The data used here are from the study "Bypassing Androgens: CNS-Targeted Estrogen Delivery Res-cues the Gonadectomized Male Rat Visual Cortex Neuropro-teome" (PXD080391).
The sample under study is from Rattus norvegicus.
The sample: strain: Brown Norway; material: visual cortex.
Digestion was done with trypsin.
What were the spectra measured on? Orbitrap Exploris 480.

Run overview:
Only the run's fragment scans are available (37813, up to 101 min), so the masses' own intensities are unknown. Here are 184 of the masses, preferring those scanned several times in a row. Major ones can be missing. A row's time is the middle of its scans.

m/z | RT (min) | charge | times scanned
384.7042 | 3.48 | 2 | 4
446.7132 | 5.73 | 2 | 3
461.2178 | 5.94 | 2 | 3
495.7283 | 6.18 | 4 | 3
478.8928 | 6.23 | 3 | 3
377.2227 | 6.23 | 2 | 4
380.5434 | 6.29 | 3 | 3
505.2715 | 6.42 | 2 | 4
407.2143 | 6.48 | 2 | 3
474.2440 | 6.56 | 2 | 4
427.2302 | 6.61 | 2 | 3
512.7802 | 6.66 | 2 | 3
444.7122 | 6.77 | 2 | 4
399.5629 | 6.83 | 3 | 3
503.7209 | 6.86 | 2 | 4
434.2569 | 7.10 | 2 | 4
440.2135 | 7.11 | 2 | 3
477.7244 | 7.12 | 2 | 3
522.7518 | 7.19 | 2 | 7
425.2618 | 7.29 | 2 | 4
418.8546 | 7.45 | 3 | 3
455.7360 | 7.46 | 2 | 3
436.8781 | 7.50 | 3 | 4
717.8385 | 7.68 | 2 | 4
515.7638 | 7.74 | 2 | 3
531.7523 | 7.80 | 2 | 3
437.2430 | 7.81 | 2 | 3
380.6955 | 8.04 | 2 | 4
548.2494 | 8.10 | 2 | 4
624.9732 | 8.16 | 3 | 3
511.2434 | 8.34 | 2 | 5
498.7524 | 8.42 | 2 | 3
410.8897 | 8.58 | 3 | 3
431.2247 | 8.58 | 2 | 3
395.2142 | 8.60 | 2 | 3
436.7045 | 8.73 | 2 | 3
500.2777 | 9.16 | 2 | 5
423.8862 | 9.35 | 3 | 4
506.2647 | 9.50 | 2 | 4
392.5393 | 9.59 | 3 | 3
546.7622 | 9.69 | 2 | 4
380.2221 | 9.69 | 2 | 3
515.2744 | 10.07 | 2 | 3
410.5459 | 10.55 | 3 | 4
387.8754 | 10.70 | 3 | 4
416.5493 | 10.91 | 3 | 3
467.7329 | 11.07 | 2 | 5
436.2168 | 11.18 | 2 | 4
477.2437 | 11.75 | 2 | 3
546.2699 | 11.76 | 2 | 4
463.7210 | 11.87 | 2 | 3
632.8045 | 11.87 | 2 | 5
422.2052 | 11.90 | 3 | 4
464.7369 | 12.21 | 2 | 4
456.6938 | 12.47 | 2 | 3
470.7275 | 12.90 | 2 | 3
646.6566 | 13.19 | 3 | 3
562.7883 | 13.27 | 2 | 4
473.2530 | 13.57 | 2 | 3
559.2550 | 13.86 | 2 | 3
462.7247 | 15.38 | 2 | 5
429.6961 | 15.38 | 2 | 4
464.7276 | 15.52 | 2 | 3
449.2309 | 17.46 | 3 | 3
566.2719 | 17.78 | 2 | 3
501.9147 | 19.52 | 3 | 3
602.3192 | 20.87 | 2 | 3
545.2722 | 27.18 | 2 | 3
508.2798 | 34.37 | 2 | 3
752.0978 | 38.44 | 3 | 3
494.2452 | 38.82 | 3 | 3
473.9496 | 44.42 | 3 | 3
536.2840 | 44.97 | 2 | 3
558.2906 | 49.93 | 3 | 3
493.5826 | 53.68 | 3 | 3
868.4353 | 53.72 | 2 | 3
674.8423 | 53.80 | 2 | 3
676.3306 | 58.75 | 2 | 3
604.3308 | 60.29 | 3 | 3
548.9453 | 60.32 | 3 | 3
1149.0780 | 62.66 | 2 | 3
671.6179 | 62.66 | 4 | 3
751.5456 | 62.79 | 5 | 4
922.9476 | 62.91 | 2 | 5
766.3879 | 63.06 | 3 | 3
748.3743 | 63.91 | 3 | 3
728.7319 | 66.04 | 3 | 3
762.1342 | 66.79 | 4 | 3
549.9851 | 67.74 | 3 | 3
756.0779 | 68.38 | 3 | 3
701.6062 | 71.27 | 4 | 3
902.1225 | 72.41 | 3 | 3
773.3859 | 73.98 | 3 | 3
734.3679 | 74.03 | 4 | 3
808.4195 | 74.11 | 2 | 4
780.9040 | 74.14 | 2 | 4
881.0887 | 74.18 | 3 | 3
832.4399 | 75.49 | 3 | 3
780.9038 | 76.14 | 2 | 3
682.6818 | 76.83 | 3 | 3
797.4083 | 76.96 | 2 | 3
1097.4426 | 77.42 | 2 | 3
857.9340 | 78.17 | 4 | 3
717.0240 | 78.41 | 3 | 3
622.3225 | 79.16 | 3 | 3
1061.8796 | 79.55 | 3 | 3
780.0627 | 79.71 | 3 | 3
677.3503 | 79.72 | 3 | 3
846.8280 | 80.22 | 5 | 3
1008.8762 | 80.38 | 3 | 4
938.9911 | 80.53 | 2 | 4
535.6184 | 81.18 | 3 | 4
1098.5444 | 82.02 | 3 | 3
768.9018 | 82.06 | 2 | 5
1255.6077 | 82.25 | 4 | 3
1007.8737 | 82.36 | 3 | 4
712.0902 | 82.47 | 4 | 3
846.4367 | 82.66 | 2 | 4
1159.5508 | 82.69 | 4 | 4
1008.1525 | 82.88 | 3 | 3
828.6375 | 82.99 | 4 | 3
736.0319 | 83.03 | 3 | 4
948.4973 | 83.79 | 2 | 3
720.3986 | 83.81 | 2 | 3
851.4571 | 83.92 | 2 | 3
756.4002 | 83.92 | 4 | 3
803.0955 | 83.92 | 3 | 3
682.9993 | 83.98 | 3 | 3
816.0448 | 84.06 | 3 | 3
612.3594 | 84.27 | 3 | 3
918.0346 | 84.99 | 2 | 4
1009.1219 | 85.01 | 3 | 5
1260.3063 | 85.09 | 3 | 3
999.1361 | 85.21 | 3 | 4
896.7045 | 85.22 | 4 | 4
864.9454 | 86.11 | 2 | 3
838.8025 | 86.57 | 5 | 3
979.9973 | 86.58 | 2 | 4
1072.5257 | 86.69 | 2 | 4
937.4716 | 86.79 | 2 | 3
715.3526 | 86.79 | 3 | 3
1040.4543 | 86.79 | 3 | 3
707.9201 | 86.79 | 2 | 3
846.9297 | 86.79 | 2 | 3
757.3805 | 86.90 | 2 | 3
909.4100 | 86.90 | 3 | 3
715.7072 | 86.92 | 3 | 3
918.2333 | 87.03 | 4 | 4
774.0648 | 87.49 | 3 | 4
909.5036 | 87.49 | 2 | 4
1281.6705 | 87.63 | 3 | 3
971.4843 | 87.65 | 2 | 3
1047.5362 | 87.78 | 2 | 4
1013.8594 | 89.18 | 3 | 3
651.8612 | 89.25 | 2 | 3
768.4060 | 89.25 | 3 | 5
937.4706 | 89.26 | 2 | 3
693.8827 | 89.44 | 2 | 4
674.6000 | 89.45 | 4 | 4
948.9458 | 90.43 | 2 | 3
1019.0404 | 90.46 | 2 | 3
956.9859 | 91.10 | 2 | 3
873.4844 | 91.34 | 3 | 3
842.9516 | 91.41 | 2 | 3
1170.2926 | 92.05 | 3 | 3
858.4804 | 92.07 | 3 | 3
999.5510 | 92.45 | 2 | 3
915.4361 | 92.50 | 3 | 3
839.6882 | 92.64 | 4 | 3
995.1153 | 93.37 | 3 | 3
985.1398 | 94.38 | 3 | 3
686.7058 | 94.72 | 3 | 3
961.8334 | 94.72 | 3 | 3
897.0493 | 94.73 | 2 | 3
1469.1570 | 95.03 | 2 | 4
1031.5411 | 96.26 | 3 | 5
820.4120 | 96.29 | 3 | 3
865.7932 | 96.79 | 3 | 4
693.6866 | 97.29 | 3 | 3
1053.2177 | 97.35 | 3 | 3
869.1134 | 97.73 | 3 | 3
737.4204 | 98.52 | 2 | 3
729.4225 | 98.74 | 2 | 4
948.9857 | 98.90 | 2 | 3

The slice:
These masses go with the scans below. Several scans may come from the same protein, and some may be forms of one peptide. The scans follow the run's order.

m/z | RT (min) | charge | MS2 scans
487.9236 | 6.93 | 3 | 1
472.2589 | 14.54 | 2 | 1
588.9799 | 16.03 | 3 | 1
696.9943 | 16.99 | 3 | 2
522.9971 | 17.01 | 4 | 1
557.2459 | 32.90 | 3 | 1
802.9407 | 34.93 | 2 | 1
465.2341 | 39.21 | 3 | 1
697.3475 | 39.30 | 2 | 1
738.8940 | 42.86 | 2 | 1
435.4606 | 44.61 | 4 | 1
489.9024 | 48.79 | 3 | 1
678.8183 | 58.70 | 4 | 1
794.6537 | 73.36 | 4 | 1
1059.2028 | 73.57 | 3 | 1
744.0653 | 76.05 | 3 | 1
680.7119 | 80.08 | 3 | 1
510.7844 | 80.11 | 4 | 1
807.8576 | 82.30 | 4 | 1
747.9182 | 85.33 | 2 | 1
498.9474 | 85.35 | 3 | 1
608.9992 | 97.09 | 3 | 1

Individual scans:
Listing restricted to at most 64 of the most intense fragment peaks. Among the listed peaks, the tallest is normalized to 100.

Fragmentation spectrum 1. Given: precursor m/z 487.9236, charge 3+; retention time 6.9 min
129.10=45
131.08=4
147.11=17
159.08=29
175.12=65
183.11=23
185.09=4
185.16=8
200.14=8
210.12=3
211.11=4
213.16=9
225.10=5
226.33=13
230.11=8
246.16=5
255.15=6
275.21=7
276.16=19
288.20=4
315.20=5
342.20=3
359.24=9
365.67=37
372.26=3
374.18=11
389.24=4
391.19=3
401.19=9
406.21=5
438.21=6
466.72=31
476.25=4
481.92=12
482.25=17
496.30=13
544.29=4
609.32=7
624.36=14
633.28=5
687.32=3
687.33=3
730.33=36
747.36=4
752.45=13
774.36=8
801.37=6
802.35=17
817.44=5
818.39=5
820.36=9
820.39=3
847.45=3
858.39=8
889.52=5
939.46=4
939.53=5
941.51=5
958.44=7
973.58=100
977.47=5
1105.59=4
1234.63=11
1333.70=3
Leading candidate: QVEESHKQHLAR [0.99]
From: Noelin (Olfm1, Q62609)
Assignments: 175.12 (y1) | 200.14 (a2) | 210.12 (b2-18) | 211.11 (b2-17) | 246.16 (y2) | 359.24 (y3) | 481.92 (precursor-18^3+) | 482.25 (precursor-17^3+) | 496.30 (y4) | 544.29 (y9-18^2+) | 624.36 (y5) | 752.45 (y6) | 820.39 (b7-18) | 889.52 (y7) | 1105.59 (y9) | 1234.63 (y10) | 1333.70 (y11)

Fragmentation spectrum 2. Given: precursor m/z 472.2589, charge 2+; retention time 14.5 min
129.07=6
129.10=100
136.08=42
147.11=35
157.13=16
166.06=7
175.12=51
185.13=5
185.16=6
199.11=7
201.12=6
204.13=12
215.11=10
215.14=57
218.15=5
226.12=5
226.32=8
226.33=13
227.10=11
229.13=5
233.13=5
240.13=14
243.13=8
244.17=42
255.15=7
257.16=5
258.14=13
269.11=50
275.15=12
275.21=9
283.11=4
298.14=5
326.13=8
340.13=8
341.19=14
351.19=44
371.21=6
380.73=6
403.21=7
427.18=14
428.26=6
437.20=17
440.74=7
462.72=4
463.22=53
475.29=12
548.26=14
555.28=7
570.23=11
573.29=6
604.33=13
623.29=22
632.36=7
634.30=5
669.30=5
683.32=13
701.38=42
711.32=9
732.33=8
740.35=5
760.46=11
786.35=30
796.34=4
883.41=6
Leading candidate: ELPEAEKK [0.99]
From: Transcription factor A, mitochondrial (Tfam, Q91ZW1)
Assignments: 129.10 (y1-18) | 147.11 (y1) | 215.14 (a2) | 243.13 (b2) | 275.21 (y2) | 298.14 (PEA internal) | 351.19 (y6^2+) | 427.18 (PEAE internal) | 475.29 (y4) | 555.28 (PEAEK internal) | 604.33 (y5) | 701.38 (y6)

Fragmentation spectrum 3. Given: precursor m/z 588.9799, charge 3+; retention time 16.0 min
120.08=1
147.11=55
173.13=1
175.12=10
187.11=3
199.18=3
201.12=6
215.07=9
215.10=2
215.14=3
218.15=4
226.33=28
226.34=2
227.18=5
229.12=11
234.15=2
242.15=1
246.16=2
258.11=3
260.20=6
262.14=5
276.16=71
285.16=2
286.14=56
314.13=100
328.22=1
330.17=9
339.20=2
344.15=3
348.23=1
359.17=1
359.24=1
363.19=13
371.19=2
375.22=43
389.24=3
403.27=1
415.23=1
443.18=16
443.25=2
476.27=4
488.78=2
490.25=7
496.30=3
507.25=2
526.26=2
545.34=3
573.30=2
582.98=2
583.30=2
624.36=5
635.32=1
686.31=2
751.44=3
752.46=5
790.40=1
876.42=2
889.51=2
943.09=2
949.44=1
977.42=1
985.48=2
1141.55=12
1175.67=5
Compared with scan 1, the neutral mass is about 303.17 Da heavier. Shared peaks include that scan's y1, y2, y3, y4, y5, y6 and y7.
Leading candidate: FRQVEESHKQHLAR [0.90]
From: Noelin (Olfm1, Q62609)
Assignments: 120.08 (immonium F) | 175.12 (y1) | 246.16 (y2) | 359.24 (y3) | 488.78 (y8^2+) | 496.30 (y4) | 507.25 (b8^2+) | 582.98 (precursor-18^3+) | 583.30 (precursor-17^3+) | 624.36 (y5) | 635.32 (b10^2+) | 752.46 (y6) | 876.42 (b7) | 889.51 (y7)

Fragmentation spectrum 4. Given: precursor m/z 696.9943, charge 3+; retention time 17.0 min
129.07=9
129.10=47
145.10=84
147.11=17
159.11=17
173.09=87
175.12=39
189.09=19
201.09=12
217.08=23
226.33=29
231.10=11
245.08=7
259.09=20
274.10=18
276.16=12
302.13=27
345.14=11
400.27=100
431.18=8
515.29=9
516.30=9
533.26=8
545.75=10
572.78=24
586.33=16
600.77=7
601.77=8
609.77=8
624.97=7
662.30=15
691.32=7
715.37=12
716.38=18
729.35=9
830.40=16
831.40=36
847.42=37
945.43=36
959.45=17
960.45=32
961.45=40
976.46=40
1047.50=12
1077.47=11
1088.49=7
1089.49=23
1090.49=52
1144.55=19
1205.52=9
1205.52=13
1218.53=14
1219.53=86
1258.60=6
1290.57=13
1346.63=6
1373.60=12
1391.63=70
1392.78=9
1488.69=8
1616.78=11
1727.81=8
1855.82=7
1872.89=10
Leading candidate: TDGAQKTENPAEGKEQEEK [0.99]
From: Matrin-3 (Matr3, P43244)
Assignments: 129.10 (y1-18) | 147.11 (y1) | 189.09 (a2) | 217.08 (b2) | 274.10 (b3) | 276.16 (y2) | 345.14 (b4) | 533.26 (y4) | 572.78 (y10^2+) | 624.97 (y17^3+) | 662.30 (y5) | 691.32 (precursor-17^3+) | 847.42 (y7) | 945.43 (b9) | 976.46 (y8) | 1047.50 (y9) | 1144.55 (y10) | 1258.60 (y11) | 1488.69 (y13) | 1616.78 (y14) | 1727.81 (y15-17) | 1872.89 (y17)

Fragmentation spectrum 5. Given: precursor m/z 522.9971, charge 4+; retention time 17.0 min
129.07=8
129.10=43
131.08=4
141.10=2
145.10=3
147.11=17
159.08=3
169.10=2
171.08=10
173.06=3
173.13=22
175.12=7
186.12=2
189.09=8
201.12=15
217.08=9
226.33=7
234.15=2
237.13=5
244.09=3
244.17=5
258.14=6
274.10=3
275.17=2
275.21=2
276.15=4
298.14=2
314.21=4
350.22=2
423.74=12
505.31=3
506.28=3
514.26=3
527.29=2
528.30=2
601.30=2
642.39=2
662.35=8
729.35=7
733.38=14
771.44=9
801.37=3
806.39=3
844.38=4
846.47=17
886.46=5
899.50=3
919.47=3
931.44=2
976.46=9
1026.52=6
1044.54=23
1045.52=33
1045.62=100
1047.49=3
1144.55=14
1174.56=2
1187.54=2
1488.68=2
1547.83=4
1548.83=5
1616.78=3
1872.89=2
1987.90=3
The same neutral mass as scan 4, in a different charge state and at about the same time. Recurring here: that scan's y1, y2, y8, y9, y10, y13, y14 and y17.
Leading candidate: TDGAQKTENPAEGKEQEEK [0.99]
From: Matrin-3 (Matr3, P43244)
Assignments: 129.10 (y1-18) | 147.11 (y1) | 189.09 (a2) | 217.08 (b2) | 258.14 (y2-18) | 274.10 (b3) | 276.15 (y2) | 601.30 (b6) | 976.46 (y8) | 1047.49 (y9) | 1144.55 (y10) | 1488.68 (y13) | 1616.78 (y14) | 1872.89 (y17) | 1987.90 (y18)

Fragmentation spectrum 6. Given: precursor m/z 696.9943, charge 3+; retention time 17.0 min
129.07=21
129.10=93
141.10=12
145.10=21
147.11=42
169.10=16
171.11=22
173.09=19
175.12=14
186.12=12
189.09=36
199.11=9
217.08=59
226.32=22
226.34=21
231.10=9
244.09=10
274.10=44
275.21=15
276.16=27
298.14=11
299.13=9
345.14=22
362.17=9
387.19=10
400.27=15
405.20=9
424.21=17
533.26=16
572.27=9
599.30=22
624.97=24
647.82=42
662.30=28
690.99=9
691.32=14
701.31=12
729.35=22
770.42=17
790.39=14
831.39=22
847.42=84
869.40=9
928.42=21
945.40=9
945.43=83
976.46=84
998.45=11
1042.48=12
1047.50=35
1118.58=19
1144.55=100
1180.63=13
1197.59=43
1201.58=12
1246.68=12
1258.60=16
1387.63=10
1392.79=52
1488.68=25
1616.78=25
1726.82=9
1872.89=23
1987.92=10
Same precursor as scan 4 and at about the same time. Recurring here: scan 4's y8, y9, y10, y11, y13, y14, y17 and y17^3+.
Leading candidate: TDGAQKTENPAEGKEQEEK [0.99]
From: Matrin-3 (Matr3, P43244)
Assignments: 129.07 (GA internal) | 129.10 (y1-18) | 141.10 (PA-28 internal) | 147.11 (y1) | 169.10 (PA internal) | 186.12 (GK internal) | 189.09 (a2) | 217.08 (b2) | 231.10 (TE internal) | 244.09 (EN internal) | 274.10 (b3) | 276.16 (y2) | 298.14 (PAE internal) | 345.14 (b4) | 387.19 (y3-18) | 405.20 (y3) | 424.21 (y7^2+) | 533.26 (y4) | 624.97 (y17^3+) | 662.30 (y5) | 690.99 (precursor-18^3+) | 691.32 (precursor-17^3+) | 790.39 (y6) | 831.39 (b8) | 847.42 (y7) | 945.43 (b9) | 976.46 (y8) | 1042.48 (b10) | 1047.50 (y9) | 1144.55 (y10) | 1258.60 (y11) | 1387.63 (y12) | 1488.68 (y13) | 1616.78 (y14) | 1726.82 (y15-18) | 1872.89 (y17) | 1987.92 (y18)

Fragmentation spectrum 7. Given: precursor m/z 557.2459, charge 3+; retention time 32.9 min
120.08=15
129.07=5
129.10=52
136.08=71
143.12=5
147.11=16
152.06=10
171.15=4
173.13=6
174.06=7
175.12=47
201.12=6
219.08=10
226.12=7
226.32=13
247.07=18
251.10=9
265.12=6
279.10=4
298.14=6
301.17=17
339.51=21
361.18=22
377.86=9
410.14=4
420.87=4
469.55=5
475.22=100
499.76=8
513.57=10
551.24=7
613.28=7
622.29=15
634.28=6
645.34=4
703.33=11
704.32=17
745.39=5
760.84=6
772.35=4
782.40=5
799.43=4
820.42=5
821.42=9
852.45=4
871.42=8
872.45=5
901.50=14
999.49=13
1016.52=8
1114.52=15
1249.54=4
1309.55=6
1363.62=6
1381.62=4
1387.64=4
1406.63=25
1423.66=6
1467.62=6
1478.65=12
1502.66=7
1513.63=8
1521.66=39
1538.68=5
Leading candidate: MDYEDDRLRDGER [0.99]
From: Matrin-3 (Matr3, P43244)
Assignments: 136.08 (immonium Y) | 175.12 (y1) | 219.08 (a2) | 247.07 (b2) | 251.10 (DY-28 internal) | 279.10 (DY internal) | 361.18 (y3) | 410.14 (b3) | 420.87 (y10^3+) | 475.22 (y11^3+) | 499.76 (y8-18^2+) | 513.57 (y12^3+) | 551.24 (precursor-18^3+) | 622.29 (y10-17^2+) | 703.33 (y11-18^2+) | 745.39 (y6) | 760.84 (y12-18^2+) | 901.50 (y7) | 999.49 (y8-17) | 1016.52 (y8) | 1114.52 (y9-17) | 1309.55 (b10) | 1406.63 (y11-17) | 1423.66 (y11) | 1521.66 (y12-17) | 1538.68 (y12)

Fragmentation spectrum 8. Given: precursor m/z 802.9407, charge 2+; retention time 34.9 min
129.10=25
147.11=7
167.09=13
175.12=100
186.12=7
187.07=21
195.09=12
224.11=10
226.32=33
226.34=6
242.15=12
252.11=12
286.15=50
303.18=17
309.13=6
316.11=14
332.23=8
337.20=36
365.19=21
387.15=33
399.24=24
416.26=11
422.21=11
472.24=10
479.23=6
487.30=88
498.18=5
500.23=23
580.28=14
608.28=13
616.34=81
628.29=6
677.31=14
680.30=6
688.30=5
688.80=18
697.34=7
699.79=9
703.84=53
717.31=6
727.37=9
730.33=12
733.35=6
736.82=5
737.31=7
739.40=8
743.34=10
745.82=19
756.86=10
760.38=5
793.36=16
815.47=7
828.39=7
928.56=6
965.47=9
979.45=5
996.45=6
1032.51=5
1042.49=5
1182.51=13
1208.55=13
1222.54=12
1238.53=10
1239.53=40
Leading candidate: KGTDFQLNQLQGKK [0.90]
From: Serotransferrin (Tf, P12346)
Assignments: 129.10 (y1-18) | 147.11 (y1) | 186.12 (b2) | 332.23 (y3) | 815.47 (y7) | 928.56 (y8) | 1032.51 (b9)

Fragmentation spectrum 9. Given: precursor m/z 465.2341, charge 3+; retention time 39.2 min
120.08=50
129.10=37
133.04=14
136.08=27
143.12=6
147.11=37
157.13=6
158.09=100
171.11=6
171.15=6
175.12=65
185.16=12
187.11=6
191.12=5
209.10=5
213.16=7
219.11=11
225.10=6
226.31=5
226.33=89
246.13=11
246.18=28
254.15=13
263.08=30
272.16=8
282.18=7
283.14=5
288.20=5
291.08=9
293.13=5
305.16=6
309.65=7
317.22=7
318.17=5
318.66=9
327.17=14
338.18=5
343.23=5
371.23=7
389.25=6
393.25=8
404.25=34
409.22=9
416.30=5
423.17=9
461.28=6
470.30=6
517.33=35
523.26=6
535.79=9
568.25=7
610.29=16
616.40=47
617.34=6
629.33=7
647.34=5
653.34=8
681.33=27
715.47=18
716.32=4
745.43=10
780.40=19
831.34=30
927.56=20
Leading candidate: C[+57.0215]LRDGGGDVAFVK [0.99]
From: Serotransferrin (Tf, P12346)
Assignments: 120.08 (immonium F) | 129.10 (y1-18) | 133.04 (a1) | 147.11 (y1) | 246.13 (a2) | 246.18 (y2) | 282.18 (y5^2+) | 293.13 (b5-17^2+) | 393.25 (y3) | 617.34 (y12^2+) | 716.32 (b7) | 831.34 (b8)
Probable second peptide in the scan: LSHANSAVVLSAVK, 3+, precursor 465.94. Ions: 317.22 (y3) | 338.18 (b3) | 404.25 (y4) | 409.22 (b4) | 517.33 (y5) | 523.26 (b5) | 610.29 (b6) | 616.40 (y6) | 681.33 (b7) | 715.47 (y7) | 780.40 (b8)

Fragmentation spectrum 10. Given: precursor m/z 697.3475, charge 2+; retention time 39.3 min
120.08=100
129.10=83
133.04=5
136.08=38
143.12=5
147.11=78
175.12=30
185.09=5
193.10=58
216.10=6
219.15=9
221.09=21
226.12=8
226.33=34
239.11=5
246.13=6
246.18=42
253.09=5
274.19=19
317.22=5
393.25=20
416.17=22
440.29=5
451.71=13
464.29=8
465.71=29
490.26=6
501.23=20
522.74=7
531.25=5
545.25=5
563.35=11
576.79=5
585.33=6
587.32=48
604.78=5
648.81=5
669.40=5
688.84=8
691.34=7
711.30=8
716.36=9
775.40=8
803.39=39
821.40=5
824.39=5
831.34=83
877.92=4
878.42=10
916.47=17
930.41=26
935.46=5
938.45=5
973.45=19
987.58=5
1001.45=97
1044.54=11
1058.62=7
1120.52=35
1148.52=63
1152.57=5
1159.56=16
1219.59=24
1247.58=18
The same neutral mass as scan 9, at another charge and at about the same time. The peaks in common include scan 9's b8, y1, y2 and y3.
Leading candidate: C[+57.0215]LRDGGGDVAFVK [0.99]
From: Serotransferrin (Tf, P12346)
Assignments: 120.08 (immonium F) | 129.10 (y1-18) | 133.04 (a1) | 147.11 (y1) | 246.13 (a2) | 246.18 (y2) | 393.25 (y3) | 416.17 (b8^2+) | 464.29 (y4) | 465.71 (b9^2+) | 501.23 (b10^2+) | 545.25 (b4) | 563.35 (y5) | 688.84 (precursor-17^2+) | 775.40 (y8-17) | 831.34 (b8) | 930.41 (b9) | 973.45 (a10) | 1001.45 (b10) | 1120.52 (a11) | 1148.52 (b11) | 1219.59 (a12) | 1247.58 (b12)

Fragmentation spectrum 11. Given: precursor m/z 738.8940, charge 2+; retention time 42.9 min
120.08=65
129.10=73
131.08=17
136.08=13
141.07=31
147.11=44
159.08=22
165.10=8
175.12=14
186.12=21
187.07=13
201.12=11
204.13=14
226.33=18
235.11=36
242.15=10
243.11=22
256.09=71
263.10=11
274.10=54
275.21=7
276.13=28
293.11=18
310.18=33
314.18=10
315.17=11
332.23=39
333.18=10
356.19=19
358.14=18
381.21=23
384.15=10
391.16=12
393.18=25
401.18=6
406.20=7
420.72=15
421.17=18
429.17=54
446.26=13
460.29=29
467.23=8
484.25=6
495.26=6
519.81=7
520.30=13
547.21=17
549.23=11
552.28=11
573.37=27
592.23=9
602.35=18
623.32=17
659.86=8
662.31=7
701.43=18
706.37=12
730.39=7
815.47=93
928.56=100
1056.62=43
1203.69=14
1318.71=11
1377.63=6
Compared with scan 8, this peptide measures about 128.09 Da lighter. Recurring here: scan 8's y1, y3, y7 and y8.
Leading candidate: GTDFQLNQLQGKK [0.99]
From: Serotransferrin (Tf, P12346)
Assignments: 120.08 (immonium F) | 129.10 (y1-18) | 131.08 (a2) | 141.07 (b2-18) | 147.11 (y1) | 159.08 (b2) | 186.12 (GK internal) | 235.11 (DF-28 internal) | 242.15 (QL internal) | 243.11 (NQ internal) | 256.09 (b3-18) | 263.10 (DF internal) | 274.10 (b3) | 275.21 (y2) | 276.13 (FQ internal) | 314.18 (QGK internal) | 332.23 (y3) | 356.19 (QLN internal) | 391.16 (DFQ internal) | 393.18 (a4) | 421.17 (b4) | 460.29 (y4) | 484.25 (QLNQ internal) | 520.30 (y9-17^2+) | 549.23 (b5) | 573.37 (y5) | 602.35 (y10^2+) | 659.86 (y11^2+) | 662.31 (b6) | 701.43 (y6) | 730.39 (precursor-17^2+) | 815.47 (y7) | 928.56 (y8) | 1056.62 (y9) | 1203.69 (y10) | 1318.71 (y11)

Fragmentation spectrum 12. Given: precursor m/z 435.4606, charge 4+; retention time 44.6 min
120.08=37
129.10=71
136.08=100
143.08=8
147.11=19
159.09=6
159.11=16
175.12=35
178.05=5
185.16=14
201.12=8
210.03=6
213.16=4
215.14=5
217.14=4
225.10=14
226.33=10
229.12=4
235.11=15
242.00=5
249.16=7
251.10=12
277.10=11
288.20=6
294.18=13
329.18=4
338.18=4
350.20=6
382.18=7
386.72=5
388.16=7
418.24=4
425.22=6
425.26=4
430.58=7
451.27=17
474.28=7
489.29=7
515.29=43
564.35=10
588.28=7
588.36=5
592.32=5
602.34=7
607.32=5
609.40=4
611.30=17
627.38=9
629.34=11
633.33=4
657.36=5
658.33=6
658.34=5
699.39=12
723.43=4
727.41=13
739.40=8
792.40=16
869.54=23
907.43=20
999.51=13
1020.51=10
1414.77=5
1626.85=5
Leading candidate: YSHISMLDYNPKDR [0.99]
From: Noelin (Olfm1, Q62609)
Assignments: 136.08 (immonium Y) | 175.12 (y1) | 251.10 (b2) | 338.18 (SHI internal) | 388.16 (b3) | 418.24 (y3) | 515.29 (y4) | 588.28 (b5) | 629.34 (y5) | 792.40 (y6) | 907.43 (y7) | 1020.51 (y8)

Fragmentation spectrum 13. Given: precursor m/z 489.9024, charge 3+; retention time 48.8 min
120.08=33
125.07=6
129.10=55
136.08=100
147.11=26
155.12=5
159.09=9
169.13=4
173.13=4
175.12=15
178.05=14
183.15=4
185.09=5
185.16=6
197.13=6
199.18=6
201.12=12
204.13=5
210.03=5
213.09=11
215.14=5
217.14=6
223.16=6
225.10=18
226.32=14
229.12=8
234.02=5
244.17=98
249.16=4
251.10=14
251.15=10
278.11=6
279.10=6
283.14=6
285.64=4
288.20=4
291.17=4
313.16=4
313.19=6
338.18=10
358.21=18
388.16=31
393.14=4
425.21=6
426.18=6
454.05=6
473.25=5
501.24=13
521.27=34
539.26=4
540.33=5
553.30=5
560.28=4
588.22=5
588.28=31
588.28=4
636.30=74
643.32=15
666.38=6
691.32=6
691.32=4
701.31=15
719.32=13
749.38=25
Compared with scan 12, this peptide measures about 271.13 Da lighter. Recurring here: that scan's b2, b3 and b5. Moved by the same mass: scan 12's y3 to 147.11 (y1 here), y4 to 244.17 (y2 here), y5 to 358.21 (y3 here), y6 to 521.27 (y4 here), y7 to 636.30 (y5 here).
Leading candidate: YSHISMLDYNPK [0.99]
From: Noelin (Olfm1, Q62609)
Assignments: 129.10 (y1-18) | 136.08 (immonium Y) | 147.11 (y1) | 173.13 (IS-28 internal) | 201.12 (IS internal) | 223.16 (HI-28 internal) | 225.10 (SH internal) | 229.12 (LD internal) | 244.17 (y2) | 251.10 (b2) | 251.15 (HI internal) | 278.11 (YN internal) | 279.10 (DY internal) | 285.64 (b5-18^2+) | 338.18 (SHI internal) | 358.21 (y3) | 388.16 (b3) | 393.14 (DYN internal) | 425.21 (SHIS internal) | 473.25 (a4) | 501.24 (b4) | 521.27 (y4) | 560.28 (a5) | 588.28 (b5) | 636.30 (y5) | 691.32 (a6) | 701.31 (b6-18) | 719.32 (b6) | 749.38 (y6)

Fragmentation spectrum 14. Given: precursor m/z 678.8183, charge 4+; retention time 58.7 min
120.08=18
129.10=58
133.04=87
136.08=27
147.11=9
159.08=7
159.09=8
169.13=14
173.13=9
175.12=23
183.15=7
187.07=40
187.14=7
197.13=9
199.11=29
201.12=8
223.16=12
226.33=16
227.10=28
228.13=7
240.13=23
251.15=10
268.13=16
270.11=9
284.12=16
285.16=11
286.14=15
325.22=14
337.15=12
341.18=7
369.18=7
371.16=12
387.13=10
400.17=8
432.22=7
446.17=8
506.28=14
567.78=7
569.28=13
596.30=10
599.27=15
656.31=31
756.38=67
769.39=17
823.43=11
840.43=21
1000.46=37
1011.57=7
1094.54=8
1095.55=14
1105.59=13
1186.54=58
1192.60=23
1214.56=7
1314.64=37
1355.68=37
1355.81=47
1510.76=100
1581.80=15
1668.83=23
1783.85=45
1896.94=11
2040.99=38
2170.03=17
Leading candidate: EGVC[+57.0215]PEGSIDSAPVKWC[+57.0215]ALSHQER [0.99]
From: Serotransferrin (Tf, P12346)
Assignments: 133.04 (immonium C(cam)) | 159.08 (a2) | 159.09 (immonium W) | 169.13 (PV-28 internal) | 173.13 (SI-28 internal) | 175.12 (y1) | 187.07 (b2) | 197.13 (PV internal) | 199.11 (PE-28 internal) | 201.12 (SI internal) | 227.10 (PE internal) | 268.13 (b3-18) | 284.12 (PEG internal) | 286.14 (b3) | 325.22 (PVK internal) | 371.16 (PEGS internal) | 387.13 (C[+57.0215]PE internal) | 432.22 (y3) | 446.17 (b4) | 569.28 (y4) | 599.27 (PEGSID internal) | 656.31 (y5) | 769.39 (y6) | 840.43 (y7) | 1000.46 (y8) | 1186.54 (y9) | 1314.64 (y10) | 1510.76 (y12) | 1581.80 (y13) | 1668.83 (y14) | 1783.85 (y15) | 1896.94 (y16) | 2040.99 (y18) | 2170.03 (y19)

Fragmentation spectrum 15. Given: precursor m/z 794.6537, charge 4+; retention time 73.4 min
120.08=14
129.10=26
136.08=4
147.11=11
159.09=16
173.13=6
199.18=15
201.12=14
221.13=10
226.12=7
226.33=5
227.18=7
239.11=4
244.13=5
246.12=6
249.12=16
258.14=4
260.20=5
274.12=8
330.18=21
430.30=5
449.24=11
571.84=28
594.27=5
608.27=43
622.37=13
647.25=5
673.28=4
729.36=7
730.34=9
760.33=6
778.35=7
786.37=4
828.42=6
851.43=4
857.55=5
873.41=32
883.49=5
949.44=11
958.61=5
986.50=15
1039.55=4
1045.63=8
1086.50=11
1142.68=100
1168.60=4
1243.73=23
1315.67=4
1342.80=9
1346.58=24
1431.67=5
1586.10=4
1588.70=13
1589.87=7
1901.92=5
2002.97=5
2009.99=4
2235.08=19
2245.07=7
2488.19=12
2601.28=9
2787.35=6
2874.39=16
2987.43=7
Leading candidate: HTTIFEVLPQKADRDQYELLC[+57.0215]LDNTR [0.60]; alternatively anything else [0.40]
From: Serotransferrin (Tf, P12346), if the peptide is right
Assignments: 120.08 (immonium F) | 136.08 (immonium Y) | 239.11 (b2) | 729.36 (b6) | 778.35 (y6) | 828.42 (b7) | 2235.08 (y18)

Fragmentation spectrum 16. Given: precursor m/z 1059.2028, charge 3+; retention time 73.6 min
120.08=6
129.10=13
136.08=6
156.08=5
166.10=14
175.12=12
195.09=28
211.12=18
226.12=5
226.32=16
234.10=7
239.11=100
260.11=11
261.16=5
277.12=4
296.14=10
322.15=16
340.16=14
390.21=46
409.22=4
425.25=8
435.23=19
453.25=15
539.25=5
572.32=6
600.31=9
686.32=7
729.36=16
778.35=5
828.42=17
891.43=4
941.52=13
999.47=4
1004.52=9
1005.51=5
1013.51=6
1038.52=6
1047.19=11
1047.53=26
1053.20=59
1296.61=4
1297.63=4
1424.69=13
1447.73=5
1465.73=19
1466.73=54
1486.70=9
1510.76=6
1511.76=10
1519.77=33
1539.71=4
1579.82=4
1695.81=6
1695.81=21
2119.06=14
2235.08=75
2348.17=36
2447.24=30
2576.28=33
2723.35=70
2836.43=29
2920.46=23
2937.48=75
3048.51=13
Leading candidate: HTTIFEVLPQKADRDQYELLC[+57.0215]LDNTR [0.99]
From: Serotransferrin (Tf, P12346)
Assignments: 120.08 (immonium F) | 136.08 (immonium Y) | 175.12 (y1) | 211.12 (a2) | 226.12 (PQ internal) | 239.11 (b2) | 277.12 (FE internal) | 322.15 (b3-18) | 340.16 (b3) | 390.21 (y3) | 425.25 (a4) | 435.23 (b4-18) | 453.25 (b4) | 572.32 (a5) | 600.31 (b5) | 729.36 (b6) | 778.35 (y6) | 828.42 (b7) | 891.43 (y7) | 941.52 (b8) | 1004.52 (y8) | 1013.51 (b17-17^2+) | 1053.20 (precursor-18^3+) | 1296.61 (y10) | 1424.69 (y11) | 1510.76 (y25-18^2+) | 1519.77 (y25^2+) | 1539.71 (y12) | 1695.81 (y13) | 2235.08 (y18) | 2348.17 (y19) | 2447.24 (y20) | 2576.28 (y21) | 2723.35 (y22) | 2836.43 (y23) | 2920.46 (y24-17) | 2937.48 (y24)

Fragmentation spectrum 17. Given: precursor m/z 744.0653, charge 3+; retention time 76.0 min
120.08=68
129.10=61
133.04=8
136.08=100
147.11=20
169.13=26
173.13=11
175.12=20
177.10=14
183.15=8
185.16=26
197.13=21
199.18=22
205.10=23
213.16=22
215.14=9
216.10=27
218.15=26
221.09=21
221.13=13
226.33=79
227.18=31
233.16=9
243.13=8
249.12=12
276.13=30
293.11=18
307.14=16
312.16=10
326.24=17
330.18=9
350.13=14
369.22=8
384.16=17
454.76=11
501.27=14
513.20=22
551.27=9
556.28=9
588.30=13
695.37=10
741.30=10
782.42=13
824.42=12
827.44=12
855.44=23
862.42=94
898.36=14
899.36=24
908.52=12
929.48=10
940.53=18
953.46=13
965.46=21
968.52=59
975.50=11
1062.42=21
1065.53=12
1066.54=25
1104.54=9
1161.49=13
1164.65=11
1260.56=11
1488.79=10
Leading candidate: MDELRPLIPVLEEYKADAK [0.90]
From: Noelin (Olfm1, Q62609)
Assignments: 129.10 (y1-18) | 136.08 (immonium Y) | 147.11 (y1) | 218.15 (y2) | 695.37 (y6) | 824.42 (y7) | 827.44 (a7) | 855.44 (b7) | 940.53 (a8) | 953.46 (y8) | 968.52 (b8) | 1066.54 (y9) | 1164.65 (b10)
Probable second peptide in the scan: YGYEIPVDMLC[+57.0215]K, 2+, precursor 744.35. Ions: 221.09 (b2) | 307.14 (y2) | 384.16 (b3) | 513.20 (b4) | 551.27 (y4) | 862.42 (y7) | 975.50 (y8) | 1104.54 (y9)

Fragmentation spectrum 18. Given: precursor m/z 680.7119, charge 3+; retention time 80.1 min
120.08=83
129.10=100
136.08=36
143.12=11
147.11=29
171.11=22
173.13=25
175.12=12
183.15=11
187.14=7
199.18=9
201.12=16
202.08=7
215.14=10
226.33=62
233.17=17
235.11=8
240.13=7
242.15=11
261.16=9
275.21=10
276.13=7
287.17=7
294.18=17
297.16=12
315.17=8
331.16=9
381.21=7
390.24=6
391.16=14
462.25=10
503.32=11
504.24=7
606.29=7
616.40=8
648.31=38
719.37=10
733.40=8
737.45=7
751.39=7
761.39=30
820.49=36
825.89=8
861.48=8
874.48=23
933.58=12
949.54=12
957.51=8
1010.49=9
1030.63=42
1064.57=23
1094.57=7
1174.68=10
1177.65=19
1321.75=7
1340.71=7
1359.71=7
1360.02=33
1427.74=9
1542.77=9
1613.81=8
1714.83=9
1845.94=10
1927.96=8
Leading candidate: SKDFQLFGSPLGKDLLFK [0.99]
From: Serotransferrin (Tf, P12346)
Assignments: 120.08 (immonium F) | 129.10 (y1-18) | 147.11 (y1) | 294.18 (y2) | 331.16 (b3) | 390.24 (y3-17) | 391.16 (DFQ internal) | 503.32 (y4-17) | 504.24 (DFQL internal) | 606.29 (b5) | 719.37 (b6) | 820.49 (y7) | 933.58 (y8) | 1010.49 (b9) | 1030.63 (y9) | 1174.68 (y11) | 1321.75 (y12)

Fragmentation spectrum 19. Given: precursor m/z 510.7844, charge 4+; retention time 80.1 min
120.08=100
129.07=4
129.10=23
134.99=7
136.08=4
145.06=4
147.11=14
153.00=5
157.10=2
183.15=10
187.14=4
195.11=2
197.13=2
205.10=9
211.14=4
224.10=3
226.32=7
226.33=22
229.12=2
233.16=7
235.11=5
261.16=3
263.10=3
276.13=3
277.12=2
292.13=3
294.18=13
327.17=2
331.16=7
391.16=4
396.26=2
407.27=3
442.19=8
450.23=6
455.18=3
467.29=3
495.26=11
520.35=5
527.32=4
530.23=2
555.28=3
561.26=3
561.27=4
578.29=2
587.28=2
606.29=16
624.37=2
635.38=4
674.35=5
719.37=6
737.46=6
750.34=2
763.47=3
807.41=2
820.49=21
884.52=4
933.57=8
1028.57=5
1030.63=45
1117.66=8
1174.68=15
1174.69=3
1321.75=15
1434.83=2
Same neutral mass as scan 18, in a different charge state and at about the same time. The peaks in common include that scan's b6, y1, y2, y7, y8, y9, y11 and y12.
Leading candidate: SKDFQLFGSPLGKDLLFK [0.99]
From: Serotransferrin (Tf, P12346)
Assignments: 120.08 (immonium F) | 129.10 (y1-18) | 145.06 (GS internal) | 147.11 (y1) | 183.15 (PL-28 internal) | 205.10 (FG internal) | 211.14 (PL internal) | 229.12 (DL internal) | 233.16 (LF-28 internal) | 235.11 (DF-28 internal) | 261.16 (LF internal) | 263.10 (DF internal) | 276.13 (FQ internal) | 292.13 (FGS internal) | 294.18 (y2) | 331.16 (b3) | 391.16 (DFQ internal) | 396.26 (PLGK internal) | 407.27 (y3) | 467.29 (y8^2+) | 520.35 (y4) | 578.29 (a5) | 606.29 (b5) | 624.37 (PLGKDL internal) | 635.38 (y5) | 719.37 (b6) | 763.47 (y6) | 820.49 (y7) | 933.57 (y8) | 1030.63 (y9) | 1117.66 (y10) | 1174.68 (y11) | 1321.75 (y12) | 1434.83 (y13)

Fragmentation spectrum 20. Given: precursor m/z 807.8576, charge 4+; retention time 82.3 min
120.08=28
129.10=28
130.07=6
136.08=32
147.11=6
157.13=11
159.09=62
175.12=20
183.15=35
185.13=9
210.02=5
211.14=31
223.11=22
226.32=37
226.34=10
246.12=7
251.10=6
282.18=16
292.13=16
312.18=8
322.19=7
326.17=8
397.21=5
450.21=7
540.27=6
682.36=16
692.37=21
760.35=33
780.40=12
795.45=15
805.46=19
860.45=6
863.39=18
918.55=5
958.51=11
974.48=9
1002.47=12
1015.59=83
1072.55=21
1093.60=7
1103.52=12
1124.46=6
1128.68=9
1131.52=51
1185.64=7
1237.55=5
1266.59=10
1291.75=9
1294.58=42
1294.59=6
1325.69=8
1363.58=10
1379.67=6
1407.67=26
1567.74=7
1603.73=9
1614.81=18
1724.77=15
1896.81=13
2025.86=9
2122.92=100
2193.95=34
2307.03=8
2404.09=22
Leading candidate: FGSWMTDPLAPEGDNRVWYMDGYHNNR [0.90]
From: Noelin (Olfm1, Q62609)
Assignments: 120.08 (immonium F) | 136.08 (immonium Y) | 159.09 (immonium W) | 175.12 (y1) | 282.18 (PLA internal) | 292.13 (b3) | 326.17 (DPL internal) | 397.21 (DPLA internal) | 540.27 (y4) | 760.35 (y6) | 1724.77 (y13) | 1896.81 (y15) | 2025.86 (y16) | 2122.92 (y17) | 2193.95 (y18) | 2307.03 (y19) | 2404.09 (y20)
Probable second peptide in the scan: IANDHSLNHEYLPILGLAEFR, 3+, precursor 808.08. Ions: 185.13 (b2) | 322.19 (y2) | 692.37 (y6) | 805.46 (y7) | 1002.47 (b9) | 1015.59 (y9) | 1128.68 (y10) | 1131.52 (b10) | 1291.75 (y11) | 1294.58 (b11) | 1407.67 (b12)

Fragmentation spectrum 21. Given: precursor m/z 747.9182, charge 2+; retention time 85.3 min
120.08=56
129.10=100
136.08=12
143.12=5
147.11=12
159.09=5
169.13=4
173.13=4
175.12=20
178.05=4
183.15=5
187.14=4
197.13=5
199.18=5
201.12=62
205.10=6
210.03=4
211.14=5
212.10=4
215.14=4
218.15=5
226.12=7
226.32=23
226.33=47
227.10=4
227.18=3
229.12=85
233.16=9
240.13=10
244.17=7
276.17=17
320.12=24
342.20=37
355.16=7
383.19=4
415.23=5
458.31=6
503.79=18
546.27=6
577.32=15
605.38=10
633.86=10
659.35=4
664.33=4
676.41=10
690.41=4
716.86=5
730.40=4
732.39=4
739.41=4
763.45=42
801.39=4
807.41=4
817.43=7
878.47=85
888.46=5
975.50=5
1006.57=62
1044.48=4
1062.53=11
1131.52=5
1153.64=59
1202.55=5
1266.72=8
Leading candidate: DLLFKDSAFGLLR [0.99]
From: Serotransferrin (Tf, P12346)
Assignments: 120.08 (immonium F) | 175.12 (y1) | 199.18 (LL-28 internal) | 201.12 (a2) | 205.10 (FG internal) | 227.18 (LL internal) | 229.12 (b2) | 276.17 (FK internal) | 342.20 (b3) | 458.31 (y4) | 503.79 (y9^2+) | 577.32 (y10^2+) | 605.38 (y5) | 633.86 (y11^2+) | 676.41 (y6) | 690.41 (y12^2+) | 732.39 (b6) | 739.41 (precursor-17^2+) | 763.45 (y7) | 878.47 (y8) | 1006.57 (y9) | 1153.64 (y10) | 1266.72 (y11)
Probable second peptide in the scan: EKDLTEVSTLKDLFGLASNEHDLSMAK, 4+, precursor 748.63. Ions: 147.11 (y1) | 218.15 (y2) | 664.33 (y6) | 801.39 (y7) | 1044.48 (y9) | 1131.52 (y10) | 1202.55 (y11)

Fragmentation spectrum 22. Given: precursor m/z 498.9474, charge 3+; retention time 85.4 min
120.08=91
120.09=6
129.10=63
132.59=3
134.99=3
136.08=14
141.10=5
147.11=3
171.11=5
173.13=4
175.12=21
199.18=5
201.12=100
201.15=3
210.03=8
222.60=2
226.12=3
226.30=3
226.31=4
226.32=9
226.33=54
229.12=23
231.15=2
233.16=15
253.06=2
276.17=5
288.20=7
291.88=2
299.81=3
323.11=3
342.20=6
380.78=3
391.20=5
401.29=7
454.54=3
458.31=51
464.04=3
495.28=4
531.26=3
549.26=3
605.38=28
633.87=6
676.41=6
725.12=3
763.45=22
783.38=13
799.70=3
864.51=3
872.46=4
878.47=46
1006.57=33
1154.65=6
The same neutral mass as scan 21, in a different charge state and at about the same time. Recurring here: scan 21's y1, y4, y5, y6, y7, y8, y9 and y11^2+.
Leading candidate: DLLFKDSAFGLLR [0.99]
From: Serotransferrin (Tf, P12346)
Assignments: 120.08 (immonium F) | 171.11 (GL internal) | 175.12 (y1) | 201.12 (a2) | 201.15 (y3^2+) | 229.12 (b2) | 276.17 (FK internal) | 288.20 (y2) | 342.20 (b3) | 391.20 (FKD internal) | 401.29 (y3) | 458.31 (y4) | 495.28 (y9-17^2+) | 605.38 (y5) | 633.87 (y11^2+) | 676.41 (y6) | 763.45 (y7) | 872.46 (b8-18) | 878.47 (y8) | 1006.57 (y9)

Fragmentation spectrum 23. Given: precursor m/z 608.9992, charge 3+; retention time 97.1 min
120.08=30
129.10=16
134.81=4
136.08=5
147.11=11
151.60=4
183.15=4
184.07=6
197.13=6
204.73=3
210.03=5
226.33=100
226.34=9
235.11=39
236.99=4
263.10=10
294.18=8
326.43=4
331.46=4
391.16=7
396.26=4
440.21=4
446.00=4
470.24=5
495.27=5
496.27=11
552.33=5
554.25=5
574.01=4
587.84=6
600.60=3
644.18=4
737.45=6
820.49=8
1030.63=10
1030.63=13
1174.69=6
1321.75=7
Relative to scan 19, the neutral mass is about 215.13 Da lighter. The peaks in common include scan 19's y1, y2, y7, y9, y11 and y12. Shifted by that mass: scan 19's b5 to 391.16 (b3 here).
Leading candidate: DFQLFGSPLGKDLLFK [0.99]
From: Serotransferrin (Tf, P12346)
Assignments: 120.08 (immonium F) | 129.10 (y1-18) | 147.11 (y1) | 235.11 (a2) | 263.10 (b2) | 294.18 (y2) | 391.16 (b3) | 396.26 (PLGK internal) | 587.84 (y11^2+) | 820.49 (y7) | 1030.63 (y9) | 1174.69 (y11) | 1321.75 (y12)

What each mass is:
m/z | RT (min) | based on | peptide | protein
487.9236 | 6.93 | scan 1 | QVEESHKQHLAR | Olfm1
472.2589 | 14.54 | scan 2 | ELPEAEKK | Tfam
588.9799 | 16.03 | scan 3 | FRQVEESHKQHLAR | Olfm1
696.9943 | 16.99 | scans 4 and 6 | TDGAQKTENPAEGKEQEEK | Matr3
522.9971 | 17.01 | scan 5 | TDGAQKTENPAEGKEQEEK | Matr3
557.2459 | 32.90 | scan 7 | MDYEDDRLRDGER | Matr3
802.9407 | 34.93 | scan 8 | KGTDFQLNQLQGKK | Tf
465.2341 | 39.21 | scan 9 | C[+57.0215]LRDGGGDVAFVK | Tf
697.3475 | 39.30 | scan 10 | C[+57.0215]LRDGGGDVAFVK | Tf
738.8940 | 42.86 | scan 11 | GTDFQLNQLQGKK | Tf
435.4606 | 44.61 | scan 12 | YSHISMLDYNPKDR | Olfm1
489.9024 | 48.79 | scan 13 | YSHISMLDYNPK | Olfm1
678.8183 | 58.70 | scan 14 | EGVC[+57.0215]PEGSIDSAPVKWC[+57.0215]ALSHQER | Tf
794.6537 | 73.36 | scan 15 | HTTIFEVLPQKADRDQYELLC[+57.0215]LDNTR (uncertain) | Tf, if the peptide is right
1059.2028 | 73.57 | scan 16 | HTTIFEVLPQKADRDQYELLC[+57.0215]LDNTR | Tf
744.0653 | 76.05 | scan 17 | MDELRPLIPVLEEYKADAK | Olfm1
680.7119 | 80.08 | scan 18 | SKDFQLFGSPLGKDLLFK | Tf
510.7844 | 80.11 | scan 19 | SKDFQLFGSPLGKDLLFK | Tf
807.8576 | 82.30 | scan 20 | FGSWMTDPLAPEGDNRVWYMDGYHNNR | Olfm1
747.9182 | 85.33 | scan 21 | DLLFKDSAFGLLR | Tf
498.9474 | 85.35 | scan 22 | DLLFKDSAFGLLR | Tf
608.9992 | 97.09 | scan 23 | DFQLFGSPLGKDLLFK | Tf

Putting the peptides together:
- Scans 1, 3, 12, 13, 17 and 20: 6 peptides of Noelin (Olfm1, Q62609). These scans cover residues 136-149, 158-176, 246-272 and 446-459 of its 485 residues.
- Scans 4, 5, 6 and 7: 2 peptides of Matrin-3 (Matr3, P43244). These scans cover residues 217-229 and 612-630 of its 845 residues.
- Scans 8, 9, 10, 11, 14, 16, 18, 19, 21, 22 and 23: 8 peptides of Serotransferrin (Tf, P12346). These scans cover residues 122-135, 213-251, 298-323 and 347-370 of its 698 residues. Scan 15 may belong here too.